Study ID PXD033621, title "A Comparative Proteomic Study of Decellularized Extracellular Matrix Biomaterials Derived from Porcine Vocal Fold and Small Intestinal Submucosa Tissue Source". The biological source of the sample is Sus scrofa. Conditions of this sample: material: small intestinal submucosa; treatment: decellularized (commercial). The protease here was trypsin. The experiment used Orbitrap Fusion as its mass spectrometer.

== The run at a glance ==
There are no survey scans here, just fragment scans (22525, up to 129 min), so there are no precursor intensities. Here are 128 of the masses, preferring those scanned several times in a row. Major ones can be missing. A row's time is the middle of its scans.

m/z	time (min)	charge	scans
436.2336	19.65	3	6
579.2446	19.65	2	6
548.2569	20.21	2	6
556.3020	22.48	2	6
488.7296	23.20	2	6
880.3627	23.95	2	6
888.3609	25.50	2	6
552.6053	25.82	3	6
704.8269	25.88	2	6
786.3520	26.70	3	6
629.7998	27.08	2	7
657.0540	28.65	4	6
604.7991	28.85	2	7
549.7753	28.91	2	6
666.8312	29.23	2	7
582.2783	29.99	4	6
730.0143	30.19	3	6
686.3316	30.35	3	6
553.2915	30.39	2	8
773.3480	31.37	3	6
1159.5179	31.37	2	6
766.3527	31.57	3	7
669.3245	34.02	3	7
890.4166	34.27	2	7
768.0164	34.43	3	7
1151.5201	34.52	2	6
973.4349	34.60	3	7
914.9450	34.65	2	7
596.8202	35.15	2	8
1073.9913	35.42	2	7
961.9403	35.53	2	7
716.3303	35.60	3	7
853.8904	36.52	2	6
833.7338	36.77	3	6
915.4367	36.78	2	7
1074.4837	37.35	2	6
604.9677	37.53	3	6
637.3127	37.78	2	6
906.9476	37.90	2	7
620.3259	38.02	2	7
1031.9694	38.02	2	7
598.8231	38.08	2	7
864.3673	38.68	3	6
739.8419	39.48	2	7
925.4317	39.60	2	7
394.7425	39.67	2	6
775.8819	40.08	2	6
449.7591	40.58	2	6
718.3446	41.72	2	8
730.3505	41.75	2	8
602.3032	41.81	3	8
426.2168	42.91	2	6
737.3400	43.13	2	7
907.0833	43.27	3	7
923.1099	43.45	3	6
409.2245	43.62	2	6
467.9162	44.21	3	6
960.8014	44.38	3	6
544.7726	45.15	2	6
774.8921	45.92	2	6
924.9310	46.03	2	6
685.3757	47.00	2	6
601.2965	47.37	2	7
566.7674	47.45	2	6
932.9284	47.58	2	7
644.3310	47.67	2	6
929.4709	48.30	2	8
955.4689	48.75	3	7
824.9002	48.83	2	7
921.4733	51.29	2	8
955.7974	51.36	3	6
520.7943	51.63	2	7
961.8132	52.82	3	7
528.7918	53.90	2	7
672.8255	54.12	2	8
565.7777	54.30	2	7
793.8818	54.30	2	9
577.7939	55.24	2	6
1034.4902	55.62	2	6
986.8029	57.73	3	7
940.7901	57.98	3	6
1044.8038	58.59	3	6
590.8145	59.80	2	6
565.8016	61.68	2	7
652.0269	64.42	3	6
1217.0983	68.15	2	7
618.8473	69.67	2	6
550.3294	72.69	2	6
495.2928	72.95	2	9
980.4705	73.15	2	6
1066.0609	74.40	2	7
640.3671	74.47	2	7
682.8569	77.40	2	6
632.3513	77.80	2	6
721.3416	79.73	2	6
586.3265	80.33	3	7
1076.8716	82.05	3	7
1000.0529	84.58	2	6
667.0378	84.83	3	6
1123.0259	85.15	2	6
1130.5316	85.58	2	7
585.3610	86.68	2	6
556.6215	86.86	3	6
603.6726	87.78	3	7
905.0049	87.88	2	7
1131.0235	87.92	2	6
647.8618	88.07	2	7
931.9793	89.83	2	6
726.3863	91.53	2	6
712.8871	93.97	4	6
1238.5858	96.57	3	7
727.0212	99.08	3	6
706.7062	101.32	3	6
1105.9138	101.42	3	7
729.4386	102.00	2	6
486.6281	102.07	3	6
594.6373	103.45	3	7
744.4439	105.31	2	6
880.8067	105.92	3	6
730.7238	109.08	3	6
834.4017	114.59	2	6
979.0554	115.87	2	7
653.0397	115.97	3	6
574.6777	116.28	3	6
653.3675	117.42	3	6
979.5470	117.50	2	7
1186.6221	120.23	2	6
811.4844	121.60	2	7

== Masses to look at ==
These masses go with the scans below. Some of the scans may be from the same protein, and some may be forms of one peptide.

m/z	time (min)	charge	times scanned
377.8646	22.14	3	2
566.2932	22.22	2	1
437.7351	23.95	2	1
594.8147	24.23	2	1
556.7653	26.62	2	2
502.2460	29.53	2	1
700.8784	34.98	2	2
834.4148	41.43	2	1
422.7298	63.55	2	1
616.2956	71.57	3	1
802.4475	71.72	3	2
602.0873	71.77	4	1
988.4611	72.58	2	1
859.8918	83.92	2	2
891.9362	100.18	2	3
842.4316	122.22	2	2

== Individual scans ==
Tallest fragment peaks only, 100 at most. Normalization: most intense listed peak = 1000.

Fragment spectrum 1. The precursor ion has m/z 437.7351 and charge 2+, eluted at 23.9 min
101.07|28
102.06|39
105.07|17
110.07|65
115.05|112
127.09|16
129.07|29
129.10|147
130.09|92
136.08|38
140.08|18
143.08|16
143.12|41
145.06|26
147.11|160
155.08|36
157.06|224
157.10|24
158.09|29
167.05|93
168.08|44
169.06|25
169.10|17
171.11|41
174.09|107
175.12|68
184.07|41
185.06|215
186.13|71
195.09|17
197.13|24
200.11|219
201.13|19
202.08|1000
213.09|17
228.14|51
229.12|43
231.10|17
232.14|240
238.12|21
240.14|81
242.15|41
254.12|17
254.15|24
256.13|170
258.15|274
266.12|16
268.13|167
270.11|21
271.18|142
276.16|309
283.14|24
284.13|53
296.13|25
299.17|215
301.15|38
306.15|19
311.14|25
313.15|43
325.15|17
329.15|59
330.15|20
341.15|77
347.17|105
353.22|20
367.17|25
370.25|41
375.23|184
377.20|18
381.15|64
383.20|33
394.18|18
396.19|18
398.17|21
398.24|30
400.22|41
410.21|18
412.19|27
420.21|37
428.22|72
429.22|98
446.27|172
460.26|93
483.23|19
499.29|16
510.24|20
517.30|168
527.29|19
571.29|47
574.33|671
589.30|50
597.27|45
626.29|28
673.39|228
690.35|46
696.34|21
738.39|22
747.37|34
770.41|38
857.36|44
Ion assignments:
  147.11 y1 +K
  276.16 y2 +E
  375.23 y3 +V
  446.27 y4 +A
  517.30 y5 +A
  574.33 y6 +G
  673.39 y7 +V
  202.08 b2 +SN
  301.15 b3 +V
  429.22 b5 +GA
  129.10 y1-H2O
  130.09 y1-NH3
  258.15 y2-H2O
  499.29 y5-H2O
  770.41 y8-NH3
  184.07 b2-H2O
  185.06 b2-NH3
  283.14 b3-H2O
  284.13 b3-NH3
  341.15 b4-NH3
  412.19 b5-NH3
  483.23 b6-NH3
  174.09 a2
  101.07 int GA-CO
  129.07 int GA
  143.08 int AA
  143.12 int AV-CO
  157.10 int VG
  171.11 int AV
  200.11 int GAA
  201.13 int VE-CO
  228.14 int VGA
  229.12 int VE
  242.15 int AAV
  299.17 int VGAA
  102.06 immonium E
Putative peptide: SNVGAAVEK
P(correct): 99%
Source protein: Collagen alpha-5(VI) chain (COL6A5, A0A8D1H7U8)

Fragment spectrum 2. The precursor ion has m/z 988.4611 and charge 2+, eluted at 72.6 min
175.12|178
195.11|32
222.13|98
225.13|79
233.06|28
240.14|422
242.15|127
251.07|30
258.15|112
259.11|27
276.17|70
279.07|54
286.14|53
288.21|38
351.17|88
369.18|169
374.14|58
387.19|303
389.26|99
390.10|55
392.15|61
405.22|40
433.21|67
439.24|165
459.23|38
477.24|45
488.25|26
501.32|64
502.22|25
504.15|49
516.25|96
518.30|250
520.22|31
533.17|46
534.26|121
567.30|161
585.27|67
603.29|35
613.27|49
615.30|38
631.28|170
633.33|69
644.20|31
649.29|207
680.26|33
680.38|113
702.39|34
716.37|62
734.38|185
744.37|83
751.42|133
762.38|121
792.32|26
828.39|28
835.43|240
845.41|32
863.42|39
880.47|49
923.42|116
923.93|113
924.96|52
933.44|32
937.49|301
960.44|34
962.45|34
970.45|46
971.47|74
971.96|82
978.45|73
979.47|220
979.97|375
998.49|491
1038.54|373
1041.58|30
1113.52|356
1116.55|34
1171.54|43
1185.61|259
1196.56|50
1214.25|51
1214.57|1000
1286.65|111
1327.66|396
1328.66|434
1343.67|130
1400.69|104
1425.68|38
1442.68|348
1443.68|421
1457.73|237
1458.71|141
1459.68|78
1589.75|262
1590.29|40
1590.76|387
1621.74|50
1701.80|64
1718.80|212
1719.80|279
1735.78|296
Ion assignments:
  175.12 y1 +R
  288.21 y2 +L
  389.26 y3 +T
  518.30 y4 +E
  633.33 y5 +D
  734.38 y6 +T
  835.43 y7 +T
  998.49 y8 +Y
  1113.52 y9 +D
  1214.57 y10 +T
  1327.66 y11 +I
  1442.68 y12 +D
  1589.75 y13 +F
  1718.80 y14 +E
  258.15 b2 +EK
  387.19 b3 +E
  534.26 b4 +F
  649.29 b5 +D
  762.38 b6 +I
  863.42 b7 +T
  978.45 b8 +D
  716.37 y6-H2O
  1196.56 y10-H2O
  240.14 b2-H2O
  369.18 b3-H2O
  516.25 b4-H2O
  631.28 b5-H2O
  744.37 b6-H2O
  845.41 b7-H2O
  960.44 b8-H2O
  613.27 b10-NH3^2+
  979.47 precursor-H2O^2+
  979.97 precursor-NH3^2+
  374.14 int EFD-H2O
  392.15 int EFD
  405.22 int KEF
  477.24 int FDIT
  1328.66 y11 isotope
  1443.68 y12 isotope
  1590.76 y13 isotope
  1719.80 y14 isotope
Putative peptide: EKEFDITDYTTDETLR
P(correct): 99%
Source protein: Collagen alpha-5(VI) chain (COL6A5, A0A8D1H7U8)

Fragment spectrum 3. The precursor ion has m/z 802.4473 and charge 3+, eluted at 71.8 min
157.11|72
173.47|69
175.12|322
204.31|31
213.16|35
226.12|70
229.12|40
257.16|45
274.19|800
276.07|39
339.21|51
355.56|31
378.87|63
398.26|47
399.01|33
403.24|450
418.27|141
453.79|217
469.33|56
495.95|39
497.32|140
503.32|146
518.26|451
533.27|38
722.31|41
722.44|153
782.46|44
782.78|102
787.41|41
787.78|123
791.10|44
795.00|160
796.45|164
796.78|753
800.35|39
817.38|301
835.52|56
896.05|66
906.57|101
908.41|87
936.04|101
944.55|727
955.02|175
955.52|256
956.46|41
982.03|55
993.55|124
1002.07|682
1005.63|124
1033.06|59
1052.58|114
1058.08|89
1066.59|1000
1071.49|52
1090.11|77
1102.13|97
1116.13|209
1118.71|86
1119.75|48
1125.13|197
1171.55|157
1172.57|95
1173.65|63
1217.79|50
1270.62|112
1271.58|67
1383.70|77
Ion assignments:
  175.12 y1 +R
  274.19 y2 +V
  403.24 y3 +E
  518.26 y4 +D
  817.38 y7 +PSD
  955.02 y17^2+
  1033.06 y19^2+ +GV
  1125.13 y21^2+ +AL
  398.26 b4
  497.32 b5 +V
  722.44 b7 +PQ
  835.52 b8 +I
  418.27 b8^2+
  906.57 b9 +A
  453.79 b9^2+
  1005.63 b10 +V
  503.32 b10^2+
  1118.71 b11 +L
  1217.79 b12 +V
  795.00 b15^2+ +TNR
  944.55 b18^2+ +PSD
  1002.07 b19^2+ +D
  1066.59 b20^2+ +E
  1116.13 b21^2+ +V
  157.11 y1-H2O
  257.16 y2-NH3
  800.35 y7-NH3
  956.46 y8-NH3
  1171.55 y10-NH3
  1270.62 y11-NH3
  1383.70 y12-NH3
  936.04 b18-NH3^2+
  993.55 b19-NH3^2+
  1058.08 b20-NH3^2+
  469.33 a5
  796.45 precursor-H2O^3+
  796.78 precursor-NH3^3+
  213.16 int VL
  226.12 int PQ
  229.12 int EV
  339.21 int PQI
  955.52 y17^2+ isotope
Putative peptide: RALGVPQIAVLVTNRPSDDEVR
P(correct): 99%
Source protein: Collagen alpha-5(VI) chain (COL6A5, A0A8D1H7U8)

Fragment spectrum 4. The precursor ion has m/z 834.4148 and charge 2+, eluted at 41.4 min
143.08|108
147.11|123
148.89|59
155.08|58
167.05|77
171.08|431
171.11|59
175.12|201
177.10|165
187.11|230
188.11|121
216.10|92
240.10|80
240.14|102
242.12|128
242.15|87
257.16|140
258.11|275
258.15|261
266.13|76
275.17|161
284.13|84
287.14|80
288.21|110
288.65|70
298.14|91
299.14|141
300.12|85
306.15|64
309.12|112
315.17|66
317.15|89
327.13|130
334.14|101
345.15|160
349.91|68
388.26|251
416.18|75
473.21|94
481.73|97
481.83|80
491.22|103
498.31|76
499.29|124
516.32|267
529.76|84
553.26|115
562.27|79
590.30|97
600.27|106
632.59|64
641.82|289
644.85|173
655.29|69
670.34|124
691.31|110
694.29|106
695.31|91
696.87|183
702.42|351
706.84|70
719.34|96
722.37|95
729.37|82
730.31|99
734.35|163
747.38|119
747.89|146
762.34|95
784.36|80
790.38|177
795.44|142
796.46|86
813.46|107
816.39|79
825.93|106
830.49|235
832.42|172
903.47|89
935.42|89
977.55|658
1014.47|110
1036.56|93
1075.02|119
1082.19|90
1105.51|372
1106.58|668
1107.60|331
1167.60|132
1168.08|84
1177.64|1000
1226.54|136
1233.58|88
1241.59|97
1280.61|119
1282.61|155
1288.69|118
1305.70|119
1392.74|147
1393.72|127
Ion assignments:
  147.11 y1 +K
  275.17 y2 +Q
  388.26 y3 +I
  516.32 y4 +Q
  702.42 y5 +K[Carboxymethyl]
  830.49 y6 +Q
  977.55 y7 +F
  1177.64 y9 +AE
  1305.70 y10 +Q
  1392.74 y11 +S
  696.87 y11^2+
  747.38 y12^2+ +T
  491.22 b5
  257.16 y2-H2O
  258.15 y2-NH3
  499.29 y4-NH3
  813.46 y6-NH3
  1288.69 y10-NH3
  644.85 y10-NH3^2+
  258.11 b3-H2O
  345.15 b4-H2O
  473.21 b5-H2O
  287.14 int SQA
  299.14 int TSQ-H2O
  317.15 int TSQ
  416.18 int SQAE
  590.30 int FQK[Carboxymethyl]Q
  747.89 y12^2+ isotope
Putative peptide: SSTSQAEFQK[Carboxymethyl]QIQK
P(correct): 75%
Source protein: Collagen alpha-5(VI) chain (COL6A5, A0A8D1H7U8), if the peptide is right

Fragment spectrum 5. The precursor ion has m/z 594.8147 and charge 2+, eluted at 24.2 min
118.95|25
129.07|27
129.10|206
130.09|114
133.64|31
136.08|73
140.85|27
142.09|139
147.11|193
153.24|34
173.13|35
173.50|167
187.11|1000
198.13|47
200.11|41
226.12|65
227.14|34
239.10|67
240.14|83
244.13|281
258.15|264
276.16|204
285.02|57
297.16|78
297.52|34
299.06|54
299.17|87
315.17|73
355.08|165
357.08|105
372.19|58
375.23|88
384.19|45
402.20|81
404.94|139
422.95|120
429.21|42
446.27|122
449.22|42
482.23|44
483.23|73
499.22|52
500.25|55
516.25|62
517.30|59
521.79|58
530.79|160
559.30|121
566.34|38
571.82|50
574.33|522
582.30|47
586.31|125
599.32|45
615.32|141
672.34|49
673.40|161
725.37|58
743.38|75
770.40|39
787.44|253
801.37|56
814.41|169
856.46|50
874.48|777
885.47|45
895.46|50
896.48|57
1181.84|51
Compared with scan 1, the neutral mass is about 314.16 Da heavier. Shared peaks include that scan's y1, y2, y3, y4, y5, y6 and y7. Shifted by that mass: that scan's b2 to 516.25 (b5 here), b3 to 615.32 (b6 here), b5 to 743.38 (b8 here).
Ion assignments:
  147.11 y1 +K
  276.16 y2 +E
  375.23 y3 +V
  446.27 y4 +A
  517.30 y5 +A
  574.33 y6 +G
  673.40 y7 +V
  787.44 y8 +N
  874.48 y9 +S
  530.79 y10^2+ +K[Carboxymethyl]
  559.30 y11^2+ +G
  129.07 b2 +AG
  315.17 b3 +K[Carboxymethyl]
  402.20 b4 +S
  516.25 b5 +N
  615.32 b6 +V
  672.34 b7 +G
  743.38 b8 +A
  372.19 b8^2+
  814.41 b9 +A
  129.10 y1-H2O
  130.09 y1-NH3
  258.15 y2-H2O
  856.46 y9-H2O
  521.79 y10-H2O^2+
  297.16 b3-H2O
  384.19 b4-H2O
  499.22 b5-NH3
  725.37 b8-H2O
  895.46 b10-H2O
  586.31 precursor-NH3^2+
  200.11 int GAA
  244.13 int GK[Carboxymethyl]
  299.17 int VGAA
Putative peptide: AGK[Carboxymethyl]SNVGAAVEK
P(correct): 75%
Source protein: Collagen alpha-5(VI) chain (COL6A5, A0A8D1H7U8), if the peptide is right

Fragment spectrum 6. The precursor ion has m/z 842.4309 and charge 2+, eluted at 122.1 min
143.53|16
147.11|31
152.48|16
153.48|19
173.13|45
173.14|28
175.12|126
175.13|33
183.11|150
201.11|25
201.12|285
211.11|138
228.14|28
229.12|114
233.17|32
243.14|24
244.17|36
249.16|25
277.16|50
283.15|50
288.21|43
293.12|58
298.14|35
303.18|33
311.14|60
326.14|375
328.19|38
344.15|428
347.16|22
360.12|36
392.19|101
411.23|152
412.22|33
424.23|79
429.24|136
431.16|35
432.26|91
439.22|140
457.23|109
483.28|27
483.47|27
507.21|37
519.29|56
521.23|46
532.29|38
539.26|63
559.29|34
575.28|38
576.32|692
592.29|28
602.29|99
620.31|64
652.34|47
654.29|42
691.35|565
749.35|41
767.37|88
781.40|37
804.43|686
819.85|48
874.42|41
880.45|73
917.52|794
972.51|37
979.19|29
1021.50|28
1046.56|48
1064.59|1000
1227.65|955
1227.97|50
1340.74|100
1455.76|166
Ion assignments:
  175.12 y1 +R
  288.21 y2 +I
  432.26 y4 +GS
  519.29 y5 +S
  576.32 y6 +G
  691.35 y7 +D
  804.43 y8 +I
  917.52 y9 +L
  1064.59 y10 +F
  1227.65 y11 +Y
  1340.74 y12 +I
  1455.76 y13 +D
  229.12 b2 +EV
  344.15 b3 +D
  457.23 b4 +I
  767.37 b6 +YF
  880.45 b7 +L
  559.29 y6-NH3
  211.11 b2-H2O
  326.14 b3-H2O
  439.22 b4-H2O
  602.29 b5-H2O
  749.35 b6-H2O
  201.12 a2
  429.24 a4
  277.16 int IY
  283.15 int YF-CO
  311.14 int YF
  328.19 int VDI
  392.19 int DIY
  424.23 int IYF
  539.26 int DIYF
Putative peptide: EVDIYFLIDGSGSIR
P(correct): 99%
Source protein: Collagen alpha-5(VI) chain (COL6A5, A0A8D1H7U8)

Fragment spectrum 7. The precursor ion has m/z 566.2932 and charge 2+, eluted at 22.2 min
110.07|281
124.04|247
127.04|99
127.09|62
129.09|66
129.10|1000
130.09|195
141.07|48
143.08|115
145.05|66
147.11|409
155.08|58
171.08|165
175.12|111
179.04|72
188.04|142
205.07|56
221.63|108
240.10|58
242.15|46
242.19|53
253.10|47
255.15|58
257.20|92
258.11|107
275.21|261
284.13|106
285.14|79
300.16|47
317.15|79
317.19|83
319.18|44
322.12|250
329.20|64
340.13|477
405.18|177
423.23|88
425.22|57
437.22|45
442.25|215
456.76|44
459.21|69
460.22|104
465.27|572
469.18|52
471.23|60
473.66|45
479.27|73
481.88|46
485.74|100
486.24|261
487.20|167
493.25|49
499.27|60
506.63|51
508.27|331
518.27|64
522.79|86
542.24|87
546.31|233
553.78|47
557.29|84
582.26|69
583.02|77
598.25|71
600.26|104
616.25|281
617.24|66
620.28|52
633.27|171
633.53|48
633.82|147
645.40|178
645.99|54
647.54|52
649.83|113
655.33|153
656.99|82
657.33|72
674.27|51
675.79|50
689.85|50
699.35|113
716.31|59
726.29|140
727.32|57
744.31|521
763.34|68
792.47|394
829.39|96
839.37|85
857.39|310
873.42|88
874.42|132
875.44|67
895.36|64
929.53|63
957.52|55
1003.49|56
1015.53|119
Ion assignments:
  147.11 y1 +K
  275.21 y2 +K
  645.40 y5 +EQI
  792.47 y6 +F
  929.53 y7 +H
  465.27 y7^2+
  522.79 y8^2+ +D
  340.13 b3 +SDH
  487.20 b4 +F
  616.25 b5 +E
  744.31 b6 +Q
  857.39 b7 +I
  493.25 b8^2+ +K
  129.10 y1-H2O
  130.09 y1-NH3
  257.20 y2-H2O
  456.76 y7-NH3^2+
  322.12 b3-H2O
  726.29 b6-H2O
  839.37 b7-H2O
  459.21 a4
  716.31 a6
  557.29 precursor-H2O^2+
  405.18 int FEQ
  518.27 int FEQI
  542.24 int HFEQ
  110.07 immonium H
Putative peptide: SDHFEQIKK
P(correct): 99%
Source protein: Collagen alpha-5(VI) chain (COL6A5, A0A8D1H7U8)

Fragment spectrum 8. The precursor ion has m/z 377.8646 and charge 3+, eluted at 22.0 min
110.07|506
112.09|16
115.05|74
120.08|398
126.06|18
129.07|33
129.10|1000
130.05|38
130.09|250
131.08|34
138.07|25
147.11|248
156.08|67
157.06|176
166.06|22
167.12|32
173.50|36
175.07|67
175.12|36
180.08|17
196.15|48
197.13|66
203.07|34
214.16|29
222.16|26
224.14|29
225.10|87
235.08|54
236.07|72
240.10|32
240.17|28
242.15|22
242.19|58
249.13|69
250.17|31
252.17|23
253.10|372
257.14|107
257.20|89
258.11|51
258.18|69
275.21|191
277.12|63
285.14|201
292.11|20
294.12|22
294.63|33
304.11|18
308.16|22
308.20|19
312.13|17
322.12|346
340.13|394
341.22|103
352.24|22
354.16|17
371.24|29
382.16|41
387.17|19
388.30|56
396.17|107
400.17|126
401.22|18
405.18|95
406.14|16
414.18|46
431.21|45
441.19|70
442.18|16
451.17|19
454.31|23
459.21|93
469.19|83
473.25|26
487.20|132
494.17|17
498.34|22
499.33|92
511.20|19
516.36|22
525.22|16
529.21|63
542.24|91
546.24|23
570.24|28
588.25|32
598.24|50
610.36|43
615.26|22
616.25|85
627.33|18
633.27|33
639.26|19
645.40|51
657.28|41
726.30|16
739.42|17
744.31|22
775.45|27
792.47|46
Same neutral mass as scan 7, in a different charge state and at about the same time. Shared peaks include that scan's b3, b4, b5, b6, y1, y2, y5 and y6.
Ion assignments:
  147.11 y1 +K
  275.21 y2 +K
  388.30 y3 +I
  516.36 y4 +Q
  645.40 y5 +E
  792.47 y6 +F
  203.07 b2 +SD
  340.13 b3 +H
  487.20 b4 +F
  616.25 b5 +E
  744.31 b6 +Q
  129.10 y1-H2O
  130.09 y1-NH3
  257.20 y2-H2O
  258.18 y2-NH3
  498.34 y4-H2O
  499.33 y4-NH3
  250.17 y4-NH3^2+
  775.45 y6-NH3
  322.12 b3-H2O
  469.19 b4-H2O
  598.24 b5-H2O
  726.30 b6-H2O
  175.07 a2
  312.13 a3
  459.21 a4
  588.25 a5
  214.16 int QI-CO
  225.10 int DH-CO
  240.10 int EQ-H2O
  242.15 int QI
  242.19 int IK
  249.13 int FE-CO
  253.10 int DH
  257.14 int HF-CO
  258.11 int EQ
  277.12 int FE
  285.14 int HF
  387.17 int FEQ-H2O
  396.17 int HFE-H2O
  400.17 int DHF
  405.18 int FEQ
  414.18 int HFE
  529.21 int DHFE
  542.24 int HFEQ
  110.07 immonium H
  120.08 immonium F
Putative peptide: SDHFEQIKK
P(correct): 99%
Source protein: Collagen alpha-5(VI) chain (COL6A5, A0A8D1H7U8)

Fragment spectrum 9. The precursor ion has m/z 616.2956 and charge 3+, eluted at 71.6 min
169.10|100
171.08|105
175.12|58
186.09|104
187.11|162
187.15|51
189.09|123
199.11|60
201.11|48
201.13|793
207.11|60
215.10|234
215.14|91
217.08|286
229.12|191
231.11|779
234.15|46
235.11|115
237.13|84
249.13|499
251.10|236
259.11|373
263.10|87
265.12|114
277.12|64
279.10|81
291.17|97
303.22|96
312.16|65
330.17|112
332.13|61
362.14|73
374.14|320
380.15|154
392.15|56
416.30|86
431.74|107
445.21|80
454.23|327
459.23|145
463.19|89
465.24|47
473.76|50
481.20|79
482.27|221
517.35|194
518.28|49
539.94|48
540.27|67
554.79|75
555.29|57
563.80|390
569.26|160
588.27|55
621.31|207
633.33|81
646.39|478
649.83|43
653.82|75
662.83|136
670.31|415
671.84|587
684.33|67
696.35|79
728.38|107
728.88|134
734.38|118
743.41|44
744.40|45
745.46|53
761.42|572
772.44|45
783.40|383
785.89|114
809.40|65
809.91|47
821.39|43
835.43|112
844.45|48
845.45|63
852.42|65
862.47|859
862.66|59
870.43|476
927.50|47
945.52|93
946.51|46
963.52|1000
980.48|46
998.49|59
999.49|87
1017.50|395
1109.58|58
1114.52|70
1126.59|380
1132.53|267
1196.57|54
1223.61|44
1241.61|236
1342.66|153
Ion assignments:
  303.22 y2 +RK
  416.30 y3 +L
  517.35 y4 +T
  646.39 y5 +E
  761.42 y6 +D
  862.47 y7 +T
  431.74 y7^2+
  963.52 y8 +T
  482.27 y8^2+
  1126.59 y9 +Y
  563.80 y9^2+
  1241.61 y10 +D
  621.31 y10^2+
  1342.66 y11 +T
  671.84 y11^2+
  728.38 y12^2+ +I
  785.89 y13^2+ +D
  277.12 b2 +EF
  392.15 b3 +D
  743.41 y6-H2O
  744.40 y6-NH3
  844.45 y7-H2O
  845.45 y7-NH3
  945.52 y8-H2O
  554.79 y9-H2O^2+
  555.29 y9-NH3^2+
  1223.61 y10-H2O
  662.83 y11-H2O^2+
  259.11 b2-H2O
  374.14 b3-H2O
  588.27 b5-H2O
  249.13 a2
  187.15 int IT-CO
  189.09 int TD-CO
  201.13 int DI-CO
  215.14 int IT
  217.08 int TD
  229.12 int DI
  235.11 int FD-CO
  237.13 int YT-CO
  251.10 int DY-CO
  263.10 int FD
  265.12 int YT
  279.10 int DY
  312.16 int DIT-H2O
  330.17 int DIT
  362.14 int TDY-H2O
  380.15 int TDY
  481.20 int TDYT
  728.88 y12^2+ isotope
Putative peptide: EFDITDYTTDETLRK
P(correct): 99%
Source protein: Collagen alpha-5(VI) chain (COL6A5, A0A8D1H7U8)

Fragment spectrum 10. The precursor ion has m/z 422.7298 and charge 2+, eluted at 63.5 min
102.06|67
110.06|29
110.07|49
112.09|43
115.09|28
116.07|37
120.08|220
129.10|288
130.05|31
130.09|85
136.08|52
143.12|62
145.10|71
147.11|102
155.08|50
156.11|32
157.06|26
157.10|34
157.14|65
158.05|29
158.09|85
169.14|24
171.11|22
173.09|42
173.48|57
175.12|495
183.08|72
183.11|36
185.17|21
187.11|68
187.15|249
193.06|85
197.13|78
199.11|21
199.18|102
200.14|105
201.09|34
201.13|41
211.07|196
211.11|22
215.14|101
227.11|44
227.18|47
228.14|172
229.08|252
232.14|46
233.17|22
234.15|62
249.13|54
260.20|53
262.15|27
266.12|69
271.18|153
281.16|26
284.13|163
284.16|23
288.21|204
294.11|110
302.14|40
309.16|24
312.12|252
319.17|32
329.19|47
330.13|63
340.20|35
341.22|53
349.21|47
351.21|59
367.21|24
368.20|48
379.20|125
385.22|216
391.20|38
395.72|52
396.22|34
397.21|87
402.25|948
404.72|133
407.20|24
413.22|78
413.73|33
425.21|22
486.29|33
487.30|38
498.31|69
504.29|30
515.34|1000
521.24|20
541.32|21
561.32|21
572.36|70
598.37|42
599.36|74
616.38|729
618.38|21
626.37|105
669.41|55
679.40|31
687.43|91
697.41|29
Ion assignments:
  175.12 y1 +R
  288.21 y2 +L
  402.25 y3 +N
  515.34 y4 +L
  616.38 y5 +T
  158.05 b1 +[Formyl]-E
  229.08 b2 +A
  330.13 b3 +T
  158.09 y1-NH3
  271.18 y2-NH3
  385.22 y3-NH3
  498.31 y4-NH3
  598.37 y5-H2O
  669.41 y6-H2O
  211.07 b2-H2O
  312.12 b3-H2O
  425.21 b4-H2O
  130.05 a1
  201.09 a2
  302.14 a3
  413.73 precursor-H2O^2+
  145.10 int AT-CO
  155.08 int AT-H2O
  173.09 int AT
  187.15 int TL-CO
  197.13 int TL-H2O
  200.14 int LN-CO
  215.14 int TL
  228.14 int LN
  329.19 int TLN
  341.22 int LNL
  102.06 immonium E
  112.09 immonium R-NH3
Putative peptide: [Formyl]-EATLNLR
P(correct): 90%
Source protein: Collagen alpha-5(VI) chain (COL6A5, A0A8D1H7U8)

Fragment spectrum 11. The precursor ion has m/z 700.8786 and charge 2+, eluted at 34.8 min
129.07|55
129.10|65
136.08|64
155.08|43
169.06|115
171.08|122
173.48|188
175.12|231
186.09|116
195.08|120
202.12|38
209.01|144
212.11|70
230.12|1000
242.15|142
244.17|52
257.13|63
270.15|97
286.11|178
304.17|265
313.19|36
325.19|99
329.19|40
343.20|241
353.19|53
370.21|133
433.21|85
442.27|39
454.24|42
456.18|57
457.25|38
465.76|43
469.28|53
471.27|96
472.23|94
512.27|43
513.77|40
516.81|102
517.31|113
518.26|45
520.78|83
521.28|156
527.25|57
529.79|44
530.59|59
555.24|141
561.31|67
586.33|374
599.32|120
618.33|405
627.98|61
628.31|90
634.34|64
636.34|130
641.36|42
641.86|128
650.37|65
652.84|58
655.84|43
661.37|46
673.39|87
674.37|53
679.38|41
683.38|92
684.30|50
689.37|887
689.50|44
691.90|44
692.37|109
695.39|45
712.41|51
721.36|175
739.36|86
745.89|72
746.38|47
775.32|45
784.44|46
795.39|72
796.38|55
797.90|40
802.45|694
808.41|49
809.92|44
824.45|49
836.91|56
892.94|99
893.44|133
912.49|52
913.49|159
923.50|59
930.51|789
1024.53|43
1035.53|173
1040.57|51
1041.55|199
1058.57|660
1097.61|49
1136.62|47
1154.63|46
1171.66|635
Ion assignments:
  175.12 y1 +R
  304.17 y2 +E
  433.21 y3 +E
  561.31 y4 +K
  618.33 y5 +G
  689.37 y6 +A
  802.45 y7 +I
  930.51 y8 +Q
  465.76 y8^2+
  1058.57 y9 +Q
  529.79 y9^2+
  1171.66 y10 +L
  586.33 y10^2+
  650.37 y11^2+ +Q
  230.12 b2 +TQ
  343.20 b3 +L
  471.27 b4 +Q
  599.32 b5 +Q
  712.41 b6 +I
  1097.61 b10
  784.44 y7-H2O
  913.49 y8-NH3
  457.25 y8-NH3^2+
  1040.57 y9-H2O
  1041.55 y9-NH3
  520.78 y9-H2O^2+
  521.28 y9-NH3^2+
  1154.63 y10-NH3
  641.36 y11-H2O^2+
  641.86 y11-NH3^2+
  212.11 b2-H2O
  325.19 b3-H2O
  454.24 b4-NH3
  695.39 b6-NH3
  202.12 a2
  692.37 precursor-NH3^2+
  129.07 int AG
  242.15 int QL
  257.13 int QQ
  313.19 int QIA
  370.21 int QLQ
Putative peptide: TQLQQIAGKEER
P(correct): 99%
Source protein: Collagen alpha-5(VI) chain (COL6A5, A0A8D1H7U8)

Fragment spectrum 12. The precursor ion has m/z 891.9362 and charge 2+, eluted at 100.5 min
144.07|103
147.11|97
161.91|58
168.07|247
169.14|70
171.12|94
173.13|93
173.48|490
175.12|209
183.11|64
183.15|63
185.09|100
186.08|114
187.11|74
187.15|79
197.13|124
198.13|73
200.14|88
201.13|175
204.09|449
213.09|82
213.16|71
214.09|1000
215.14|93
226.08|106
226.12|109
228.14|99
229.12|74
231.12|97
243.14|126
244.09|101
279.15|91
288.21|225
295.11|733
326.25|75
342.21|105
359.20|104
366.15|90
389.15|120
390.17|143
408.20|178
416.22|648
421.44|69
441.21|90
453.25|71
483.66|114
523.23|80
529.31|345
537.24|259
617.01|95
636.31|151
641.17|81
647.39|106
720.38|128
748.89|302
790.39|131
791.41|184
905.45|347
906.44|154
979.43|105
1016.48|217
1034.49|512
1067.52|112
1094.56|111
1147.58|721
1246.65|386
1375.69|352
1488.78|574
Ion assignments:
  147.11 y1 +K
  359.20 y3 +PD
  416.22 y4 +G
  529.31 y5 +I
  791.41 y7 +FD
  905.45 y8 +N
  1034.49 y9 +E
  1147.58 y10 +I
  1246.65 y11 +V
  1375.69 y12 +E
  1488.78 y13 +L
  295.11 b2 +FM[Oxidation]
  408.20 b3 +L
  537.24 b4 +E
  636.31 b5 +V
  1016.48 y9-H2O
  231.12 b2-CH4SO
  171.12 int IG
  185.09 int PD-CO
  201.13 int EV-CO
  213.09 int PD
  213.16 int VI
  215.14 int LE-CO
  226.08 int EN-H2O
  229.12 int EV
  243.14 int LE
  244.09 int EN
  342.21 int LEV
  390.17 int M[Oxidation]LE
Putative peptide: FM[Oxidation]LEVIENFDIGPDK
P(correct): 99%
Source protein: Collagen alpha-5(VI) chain (COL6A5, A0A8D1H7U8)

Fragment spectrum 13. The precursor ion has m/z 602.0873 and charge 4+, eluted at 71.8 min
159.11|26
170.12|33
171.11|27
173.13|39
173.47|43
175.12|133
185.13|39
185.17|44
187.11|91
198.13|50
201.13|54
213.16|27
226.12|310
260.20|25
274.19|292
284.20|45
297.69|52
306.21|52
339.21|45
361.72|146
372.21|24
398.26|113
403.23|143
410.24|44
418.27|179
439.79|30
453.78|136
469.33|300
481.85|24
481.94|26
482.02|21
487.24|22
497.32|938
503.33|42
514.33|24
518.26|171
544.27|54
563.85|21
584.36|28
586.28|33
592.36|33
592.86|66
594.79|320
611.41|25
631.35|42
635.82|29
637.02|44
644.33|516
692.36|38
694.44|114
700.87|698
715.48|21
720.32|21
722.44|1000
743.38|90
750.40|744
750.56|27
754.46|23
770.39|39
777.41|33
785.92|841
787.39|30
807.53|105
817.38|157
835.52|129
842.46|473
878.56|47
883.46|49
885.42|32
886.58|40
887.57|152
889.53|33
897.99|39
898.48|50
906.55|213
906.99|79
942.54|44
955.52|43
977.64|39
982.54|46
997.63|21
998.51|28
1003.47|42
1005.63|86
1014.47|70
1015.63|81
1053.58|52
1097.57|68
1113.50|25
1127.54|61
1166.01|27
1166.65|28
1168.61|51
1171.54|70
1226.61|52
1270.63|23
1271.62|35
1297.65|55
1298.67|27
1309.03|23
The same neutral mass as scan 3, in a different charge state and at about the same time. Recurring here: scan 3's b8^2+, b9^2+, b10, y1, y2, y3, y4 and y7.
Ion assignments:
  175.12 y1 +R
  274.19 y2 +V
  403.23 y3 +E
  518.26 y4 +D
  720.32 y6 +SD
  817.38 y7 +P
  487.24 y8^2+ +R
  544.27 y9^2+ +N
  594.79 y10^2+ +T
  644.33 y11^2+ +V
  700.87 y12^2+ +L
  750.40 y13^2+ +V
  785.92 y14^2+ +A
  842.46 y15^2+ +I
  637.02 y17^3+ +PQ
  398.26 b4
  497.32 b5 +V
  297.69 b6^2+ +P
  722.44 b7 +Q
  361.72 b7^2+
  835.52 b8 +I
  418.27 b8^2+
  453.78 b9^2+ +A
  1005.63 b10 +V
  1171.54 y10-NH3
  586.28 y10-NH3^2+
  635.82 y11-NH3^2+
  777.41 y14-NH3^2+
  897.99 y16-NH3^2+
  889.53 b9-NH3
  469.33 a5
  694.44 a7
  807.53 a8
  977.64 a10
  171.11 int LG
  173.13 int VT-CO
  185.13 int AL
  185.17 int VL-CO
  198.13 int PQ-CO
  201.13 int VT
  213.16 int VL
  226.12 int PQ
  284.20 int IAV
  339.21 int PQI
  372.21 int TNR
  410.24 int PQIA
Putative peptide: RALGVPQIAVLVTNRPSDDEVR
P(correct): 99%
Source protein: Collagen alpha-5(VI) chain (COL6A5, A0A8D1H7U8)

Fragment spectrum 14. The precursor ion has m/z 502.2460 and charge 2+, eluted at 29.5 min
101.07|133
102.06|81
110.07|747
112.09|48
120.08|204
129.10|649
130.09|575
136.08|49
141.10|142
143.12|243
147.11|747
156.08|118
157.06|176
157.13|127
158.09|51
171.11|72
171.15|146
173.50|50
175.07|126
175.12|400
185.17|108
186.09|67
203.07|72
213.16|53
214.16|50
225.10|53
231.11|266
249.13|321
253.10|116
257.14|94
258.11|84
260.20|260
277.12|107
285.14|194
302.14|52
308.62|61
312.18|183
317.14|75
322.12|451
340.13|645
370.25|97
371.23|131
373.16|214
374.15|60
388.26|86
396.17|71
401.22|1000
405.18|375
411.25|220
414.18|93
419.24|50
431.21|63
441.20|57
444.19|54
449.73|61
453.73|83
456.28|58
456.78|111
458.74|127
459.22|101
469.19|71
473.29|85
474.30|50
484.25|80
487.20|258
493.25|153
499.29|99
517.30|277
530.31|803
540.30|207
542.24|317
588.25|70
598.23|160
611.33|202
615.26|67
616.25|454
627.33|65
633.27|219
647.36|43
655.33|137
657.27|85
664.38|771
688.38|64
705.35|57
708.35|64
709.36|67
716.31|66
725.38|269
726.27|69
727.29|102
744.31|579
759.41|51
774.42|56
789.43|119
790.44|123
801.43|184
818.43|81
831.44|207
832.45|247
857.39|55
Compared with scan 7, this peptide measures about 128.09 Da lighter. Recurring here: that scan's b3, b4, b5, b6, b7 and y1. Shifted by that mass, divided by the ion's charge: that scan's y5 to 517.30 (y4 here), y6 to 664.38 (y5 here), y7 to 801.43 (y6 here), y7^2+ to 401.22 (y6^2+ here), y8^2+ to 458.74 (y7^2+ here).
Ion assignments:
  147.11 y1 +K
  260.20 y2 +I
  388.26 y3 +Q
  517.30 y4 +E
  664.38 y5 +F
  801.43 y6 +H
  401.22 y6^2+
  458.74 y7^2+ +D
  203.07 b2 +SD
  340.13 b3 +H
  487.20 b4 +F
  616.25 b5 +E
  308.62 b5^2+
  744.31 b6 +Q
  857.39 b7 +I
  129.10 y1-H2O
  130.09 y1-NH3
  370.25 y3-H2O
  371.23 y3-NH3
  499.29 y4-H2O
  647.36 y5-NH3
  449.73 y7-H2O^2+
  322.12 b3-H2O
  469.19 b4-H2O
  598.23 b5-H2O
  175.07 a2
  588.25 a5
  716.31 a6
  493.25 precursor-H2O^2+
  225.10 int DH-CO
  249.13 int FE-CO
  253.10 int DH
  257.14 int HF-CO
  258.11 int EQ
  277.12 int FE
  285.14 int HF
  396.17 int HFE-H2O
  405.18 int FEQ
  414.18 int HFE
  542.24 int HFEQ
  101.07 immonium Q
  102.06 immonium E
  110.07 immonium H
  120.08 immonium F
Putative peptide: SDHFEQIK
P(correct): 99%
Source protein: Collagen alpha-5(VI) chain (COL6A5, A0A8D1H7U8)

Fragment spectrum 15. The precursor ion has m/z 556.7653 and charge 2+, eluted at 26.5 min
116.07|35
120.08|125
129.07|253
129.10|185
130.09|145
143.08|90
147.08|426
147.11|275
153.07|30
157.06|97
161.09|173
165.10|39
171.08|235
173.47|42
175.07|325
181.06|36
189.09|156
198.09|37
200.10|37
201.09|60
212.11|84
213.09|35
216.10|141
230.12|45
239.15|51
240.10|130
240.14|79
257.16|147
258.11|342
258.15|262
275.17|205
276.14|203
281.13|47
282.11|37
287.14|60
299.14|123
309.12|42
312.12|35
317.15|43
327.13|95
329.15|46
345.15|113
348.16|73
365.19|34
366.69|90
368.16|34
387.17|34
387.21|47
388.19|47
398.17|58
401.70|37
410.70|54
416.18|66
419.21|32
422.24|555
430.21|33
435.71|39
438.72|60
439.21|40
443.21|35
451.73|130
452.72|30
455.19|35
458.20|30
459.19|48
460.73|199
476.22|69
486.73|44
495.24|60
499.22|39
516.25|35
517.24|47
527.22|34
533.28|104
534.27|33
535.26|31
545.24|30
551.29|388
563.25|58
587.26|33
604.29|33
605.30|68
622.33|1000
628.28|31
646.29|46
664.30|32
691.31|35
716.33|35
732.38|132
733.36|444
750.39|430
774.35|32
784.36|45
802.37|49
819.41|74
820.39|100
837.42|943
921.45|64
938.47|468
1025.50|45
Ion assignments:
  147.11 y1 +K
  275.17 y2 +Q
  422.24 y3 +F
  551.29 y4 +E
  622.33 y5 +A
  750.39 y6 +Q
  837.42 y7 +S
  419.21 y7^2+
  938.47 y8 +T
  1025.50 y9 +S
  175.07 b2 +SS
  129.10 y1-H2O
  130.09 y1-NH3
  257.16 y2-H2O
  258.15 y2-NH3
  533.28 y4-H2O
  605.30 y5-NH3
  732.38 y6-H2O
  733.36 y6-NH3
  366.69 y6-H2O^2+
  819.41 y7-H2O
  820.39 y7-NH3
  410.70 y7-NH3^2+
  921.45 y8-NH3
  460.73 y8-H2O^2+
  157.06 b2-H2O
  258.11 b3-H2O
  345.15 b4-H2O
  147.08 a2
  161.09 int ST-CO
  171.08 int ST-H2O
  189.09 int ST
  198.09 int SQ-H2O
  200.10 int QA
  201.09 int AE
  216.10 int SQ
  276.14 int FQ
  287.14 int SQA
  299.14 int TSQ-H2O
  317.15 int TSQ
  329.15 int QAE
  348.16 int AEF
  388.19 int TSQA
  416.18 int SQAE
  476.22 int QAEF
  120.08 immonium F
Putative peptide: SSTSQAEFQK
P(correct): 99%
Source protein: Collagen alpha-5(VI) chain (COL6A5, A0A8D1H7U8)

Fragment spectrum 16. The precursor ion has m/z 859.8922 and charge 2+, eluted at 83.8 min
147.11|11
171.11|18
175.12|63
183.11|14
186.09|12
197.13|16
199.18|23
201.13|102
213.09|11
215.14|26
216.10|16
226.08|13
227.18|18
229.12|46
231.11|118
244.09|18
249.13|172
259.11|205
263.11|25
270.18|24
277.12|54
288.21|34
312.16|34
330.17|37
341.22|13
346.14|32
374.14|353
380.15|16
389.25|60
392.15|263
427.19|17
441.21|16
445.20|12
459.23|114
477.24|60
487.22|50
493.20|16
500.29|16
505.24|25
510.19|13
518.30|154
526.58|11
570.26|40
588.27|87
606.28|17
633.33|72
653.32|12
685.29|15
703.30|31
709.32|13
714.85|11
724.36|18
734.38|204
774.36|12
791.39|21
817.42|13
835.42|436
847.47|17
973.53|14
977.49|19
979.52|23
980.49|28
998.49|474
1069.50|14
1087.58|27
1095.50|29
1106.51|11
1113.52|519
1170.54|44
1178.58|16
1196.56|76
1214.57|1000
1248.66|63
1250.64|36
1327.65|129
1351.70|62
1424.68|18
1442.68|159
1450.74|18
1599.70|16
Compared with scan 9, the neutral mass is about 128.10 Da lighter. Shared peaks include scan 9's b2 and b3. Moved by the same mass: scan 9's y2 to 175.12 (y1 here), y3 to 288.21 (y2 here), y4 to 389.25 (y3 here), y5 to 518.30 (y4 here), y6 to 633.33 (y5 here).
Ion assignments:
  175.12 y1 +R
  288.21 y2 +L
  389.25 y3 +T
  518.30 y4 +E
  633.33 y5 +D
  734.38 y6 +T
  835.42 y7 +T
  998.49 y8 +Y
  1113.52 y9 +D
  1214.57 y10 +T
  1327.65 y11 +I
  1442.68 y12 +D
  277.12 b2 +EF
  392.15 b3 +D
  505.24 b4 +I
  606.28 b5 +T
  500.29 y4-H2O
  817.42 y7-H2O
  980.49 y8-H2O
  1196.56 y10-H2O
  1424.68 y12-H2O
  259.11 b2-H2O
  374.14 b3-H2O
  487.22 b4-H2O
  588.27 b5-H2O
  703.30 b6-H2O
  249.13 a2
  477.24 a4
  197.13 int IT-H2O
  201.13 int DI-CO
  215.14 int IT
  229.12 int DI
  263.11 int FD
  312.16 int DIT-H2O
  330.17 int DIT
  380.15 int TDY
  445.20 int DITD
Putative peptide: EFDITDYTTDETLR
P(correct): 99%
Source protein: Collagen alpha-5(VI) chain (COL6A5, A0A8D1H7U8)

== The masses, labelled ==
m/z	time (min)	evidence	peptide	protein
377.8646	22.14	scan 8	SDHFEQIKK	COL6A5
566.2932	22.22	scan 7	SDHFEQIKK	COL6A5
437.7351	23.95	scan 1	SNVGAAVEK	COL6A5
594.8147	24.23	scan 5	AGK[Carboxymethyl]SNVGAAVEK (uncertain)	COL6A5, if the peptide is right
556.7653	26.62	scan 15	SSTSQAEFQK	COL6A5
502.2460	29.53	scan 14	SDHFEQIK	COL6A5
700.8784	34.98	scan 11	TQLQQIAGKEER	COL6A5
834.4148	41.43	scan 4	SSTSQAEFQK[Carboxymethyl]QIQK (uncertain)	COL6A5, if the peptide is right
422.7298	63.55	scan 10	[Formyl]-EATLNLR	COL6A5
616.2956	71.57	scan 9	EFDITDYTTDETLRK	COL6A5
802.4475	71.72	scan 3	RALGVPQIAVLVTNRPSDDEVR	COL6A5
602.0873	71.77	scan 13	RALGVPQIAVLVTNRPSDDEVR	COL6A5
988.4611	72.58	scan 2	EKEFDITDYTTDETLR	COL6A5
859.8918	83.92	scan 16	EFDITDYTTDETLR	COL6A5
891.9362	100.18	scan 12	FM[Oxidation]LEVIENFDIGPDK	COL6A5
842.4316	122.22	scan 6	EVDIYFLIDGSGSIR	COL6A5

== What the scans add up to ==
- Scans 1, 2, 3, 6, 7, 8, 9, 10, 11, 12, 13, 14, 15 and 16: 12 peptides of Collagen alpha-5(VI) chain (COL6A5, A0A8D1H7U8). These scans cover residues 286-295, 307-315, 329-357, 435-473, 486-502 and 579-590 of its 2593 residues. Scans 4 and 5 may belong here too.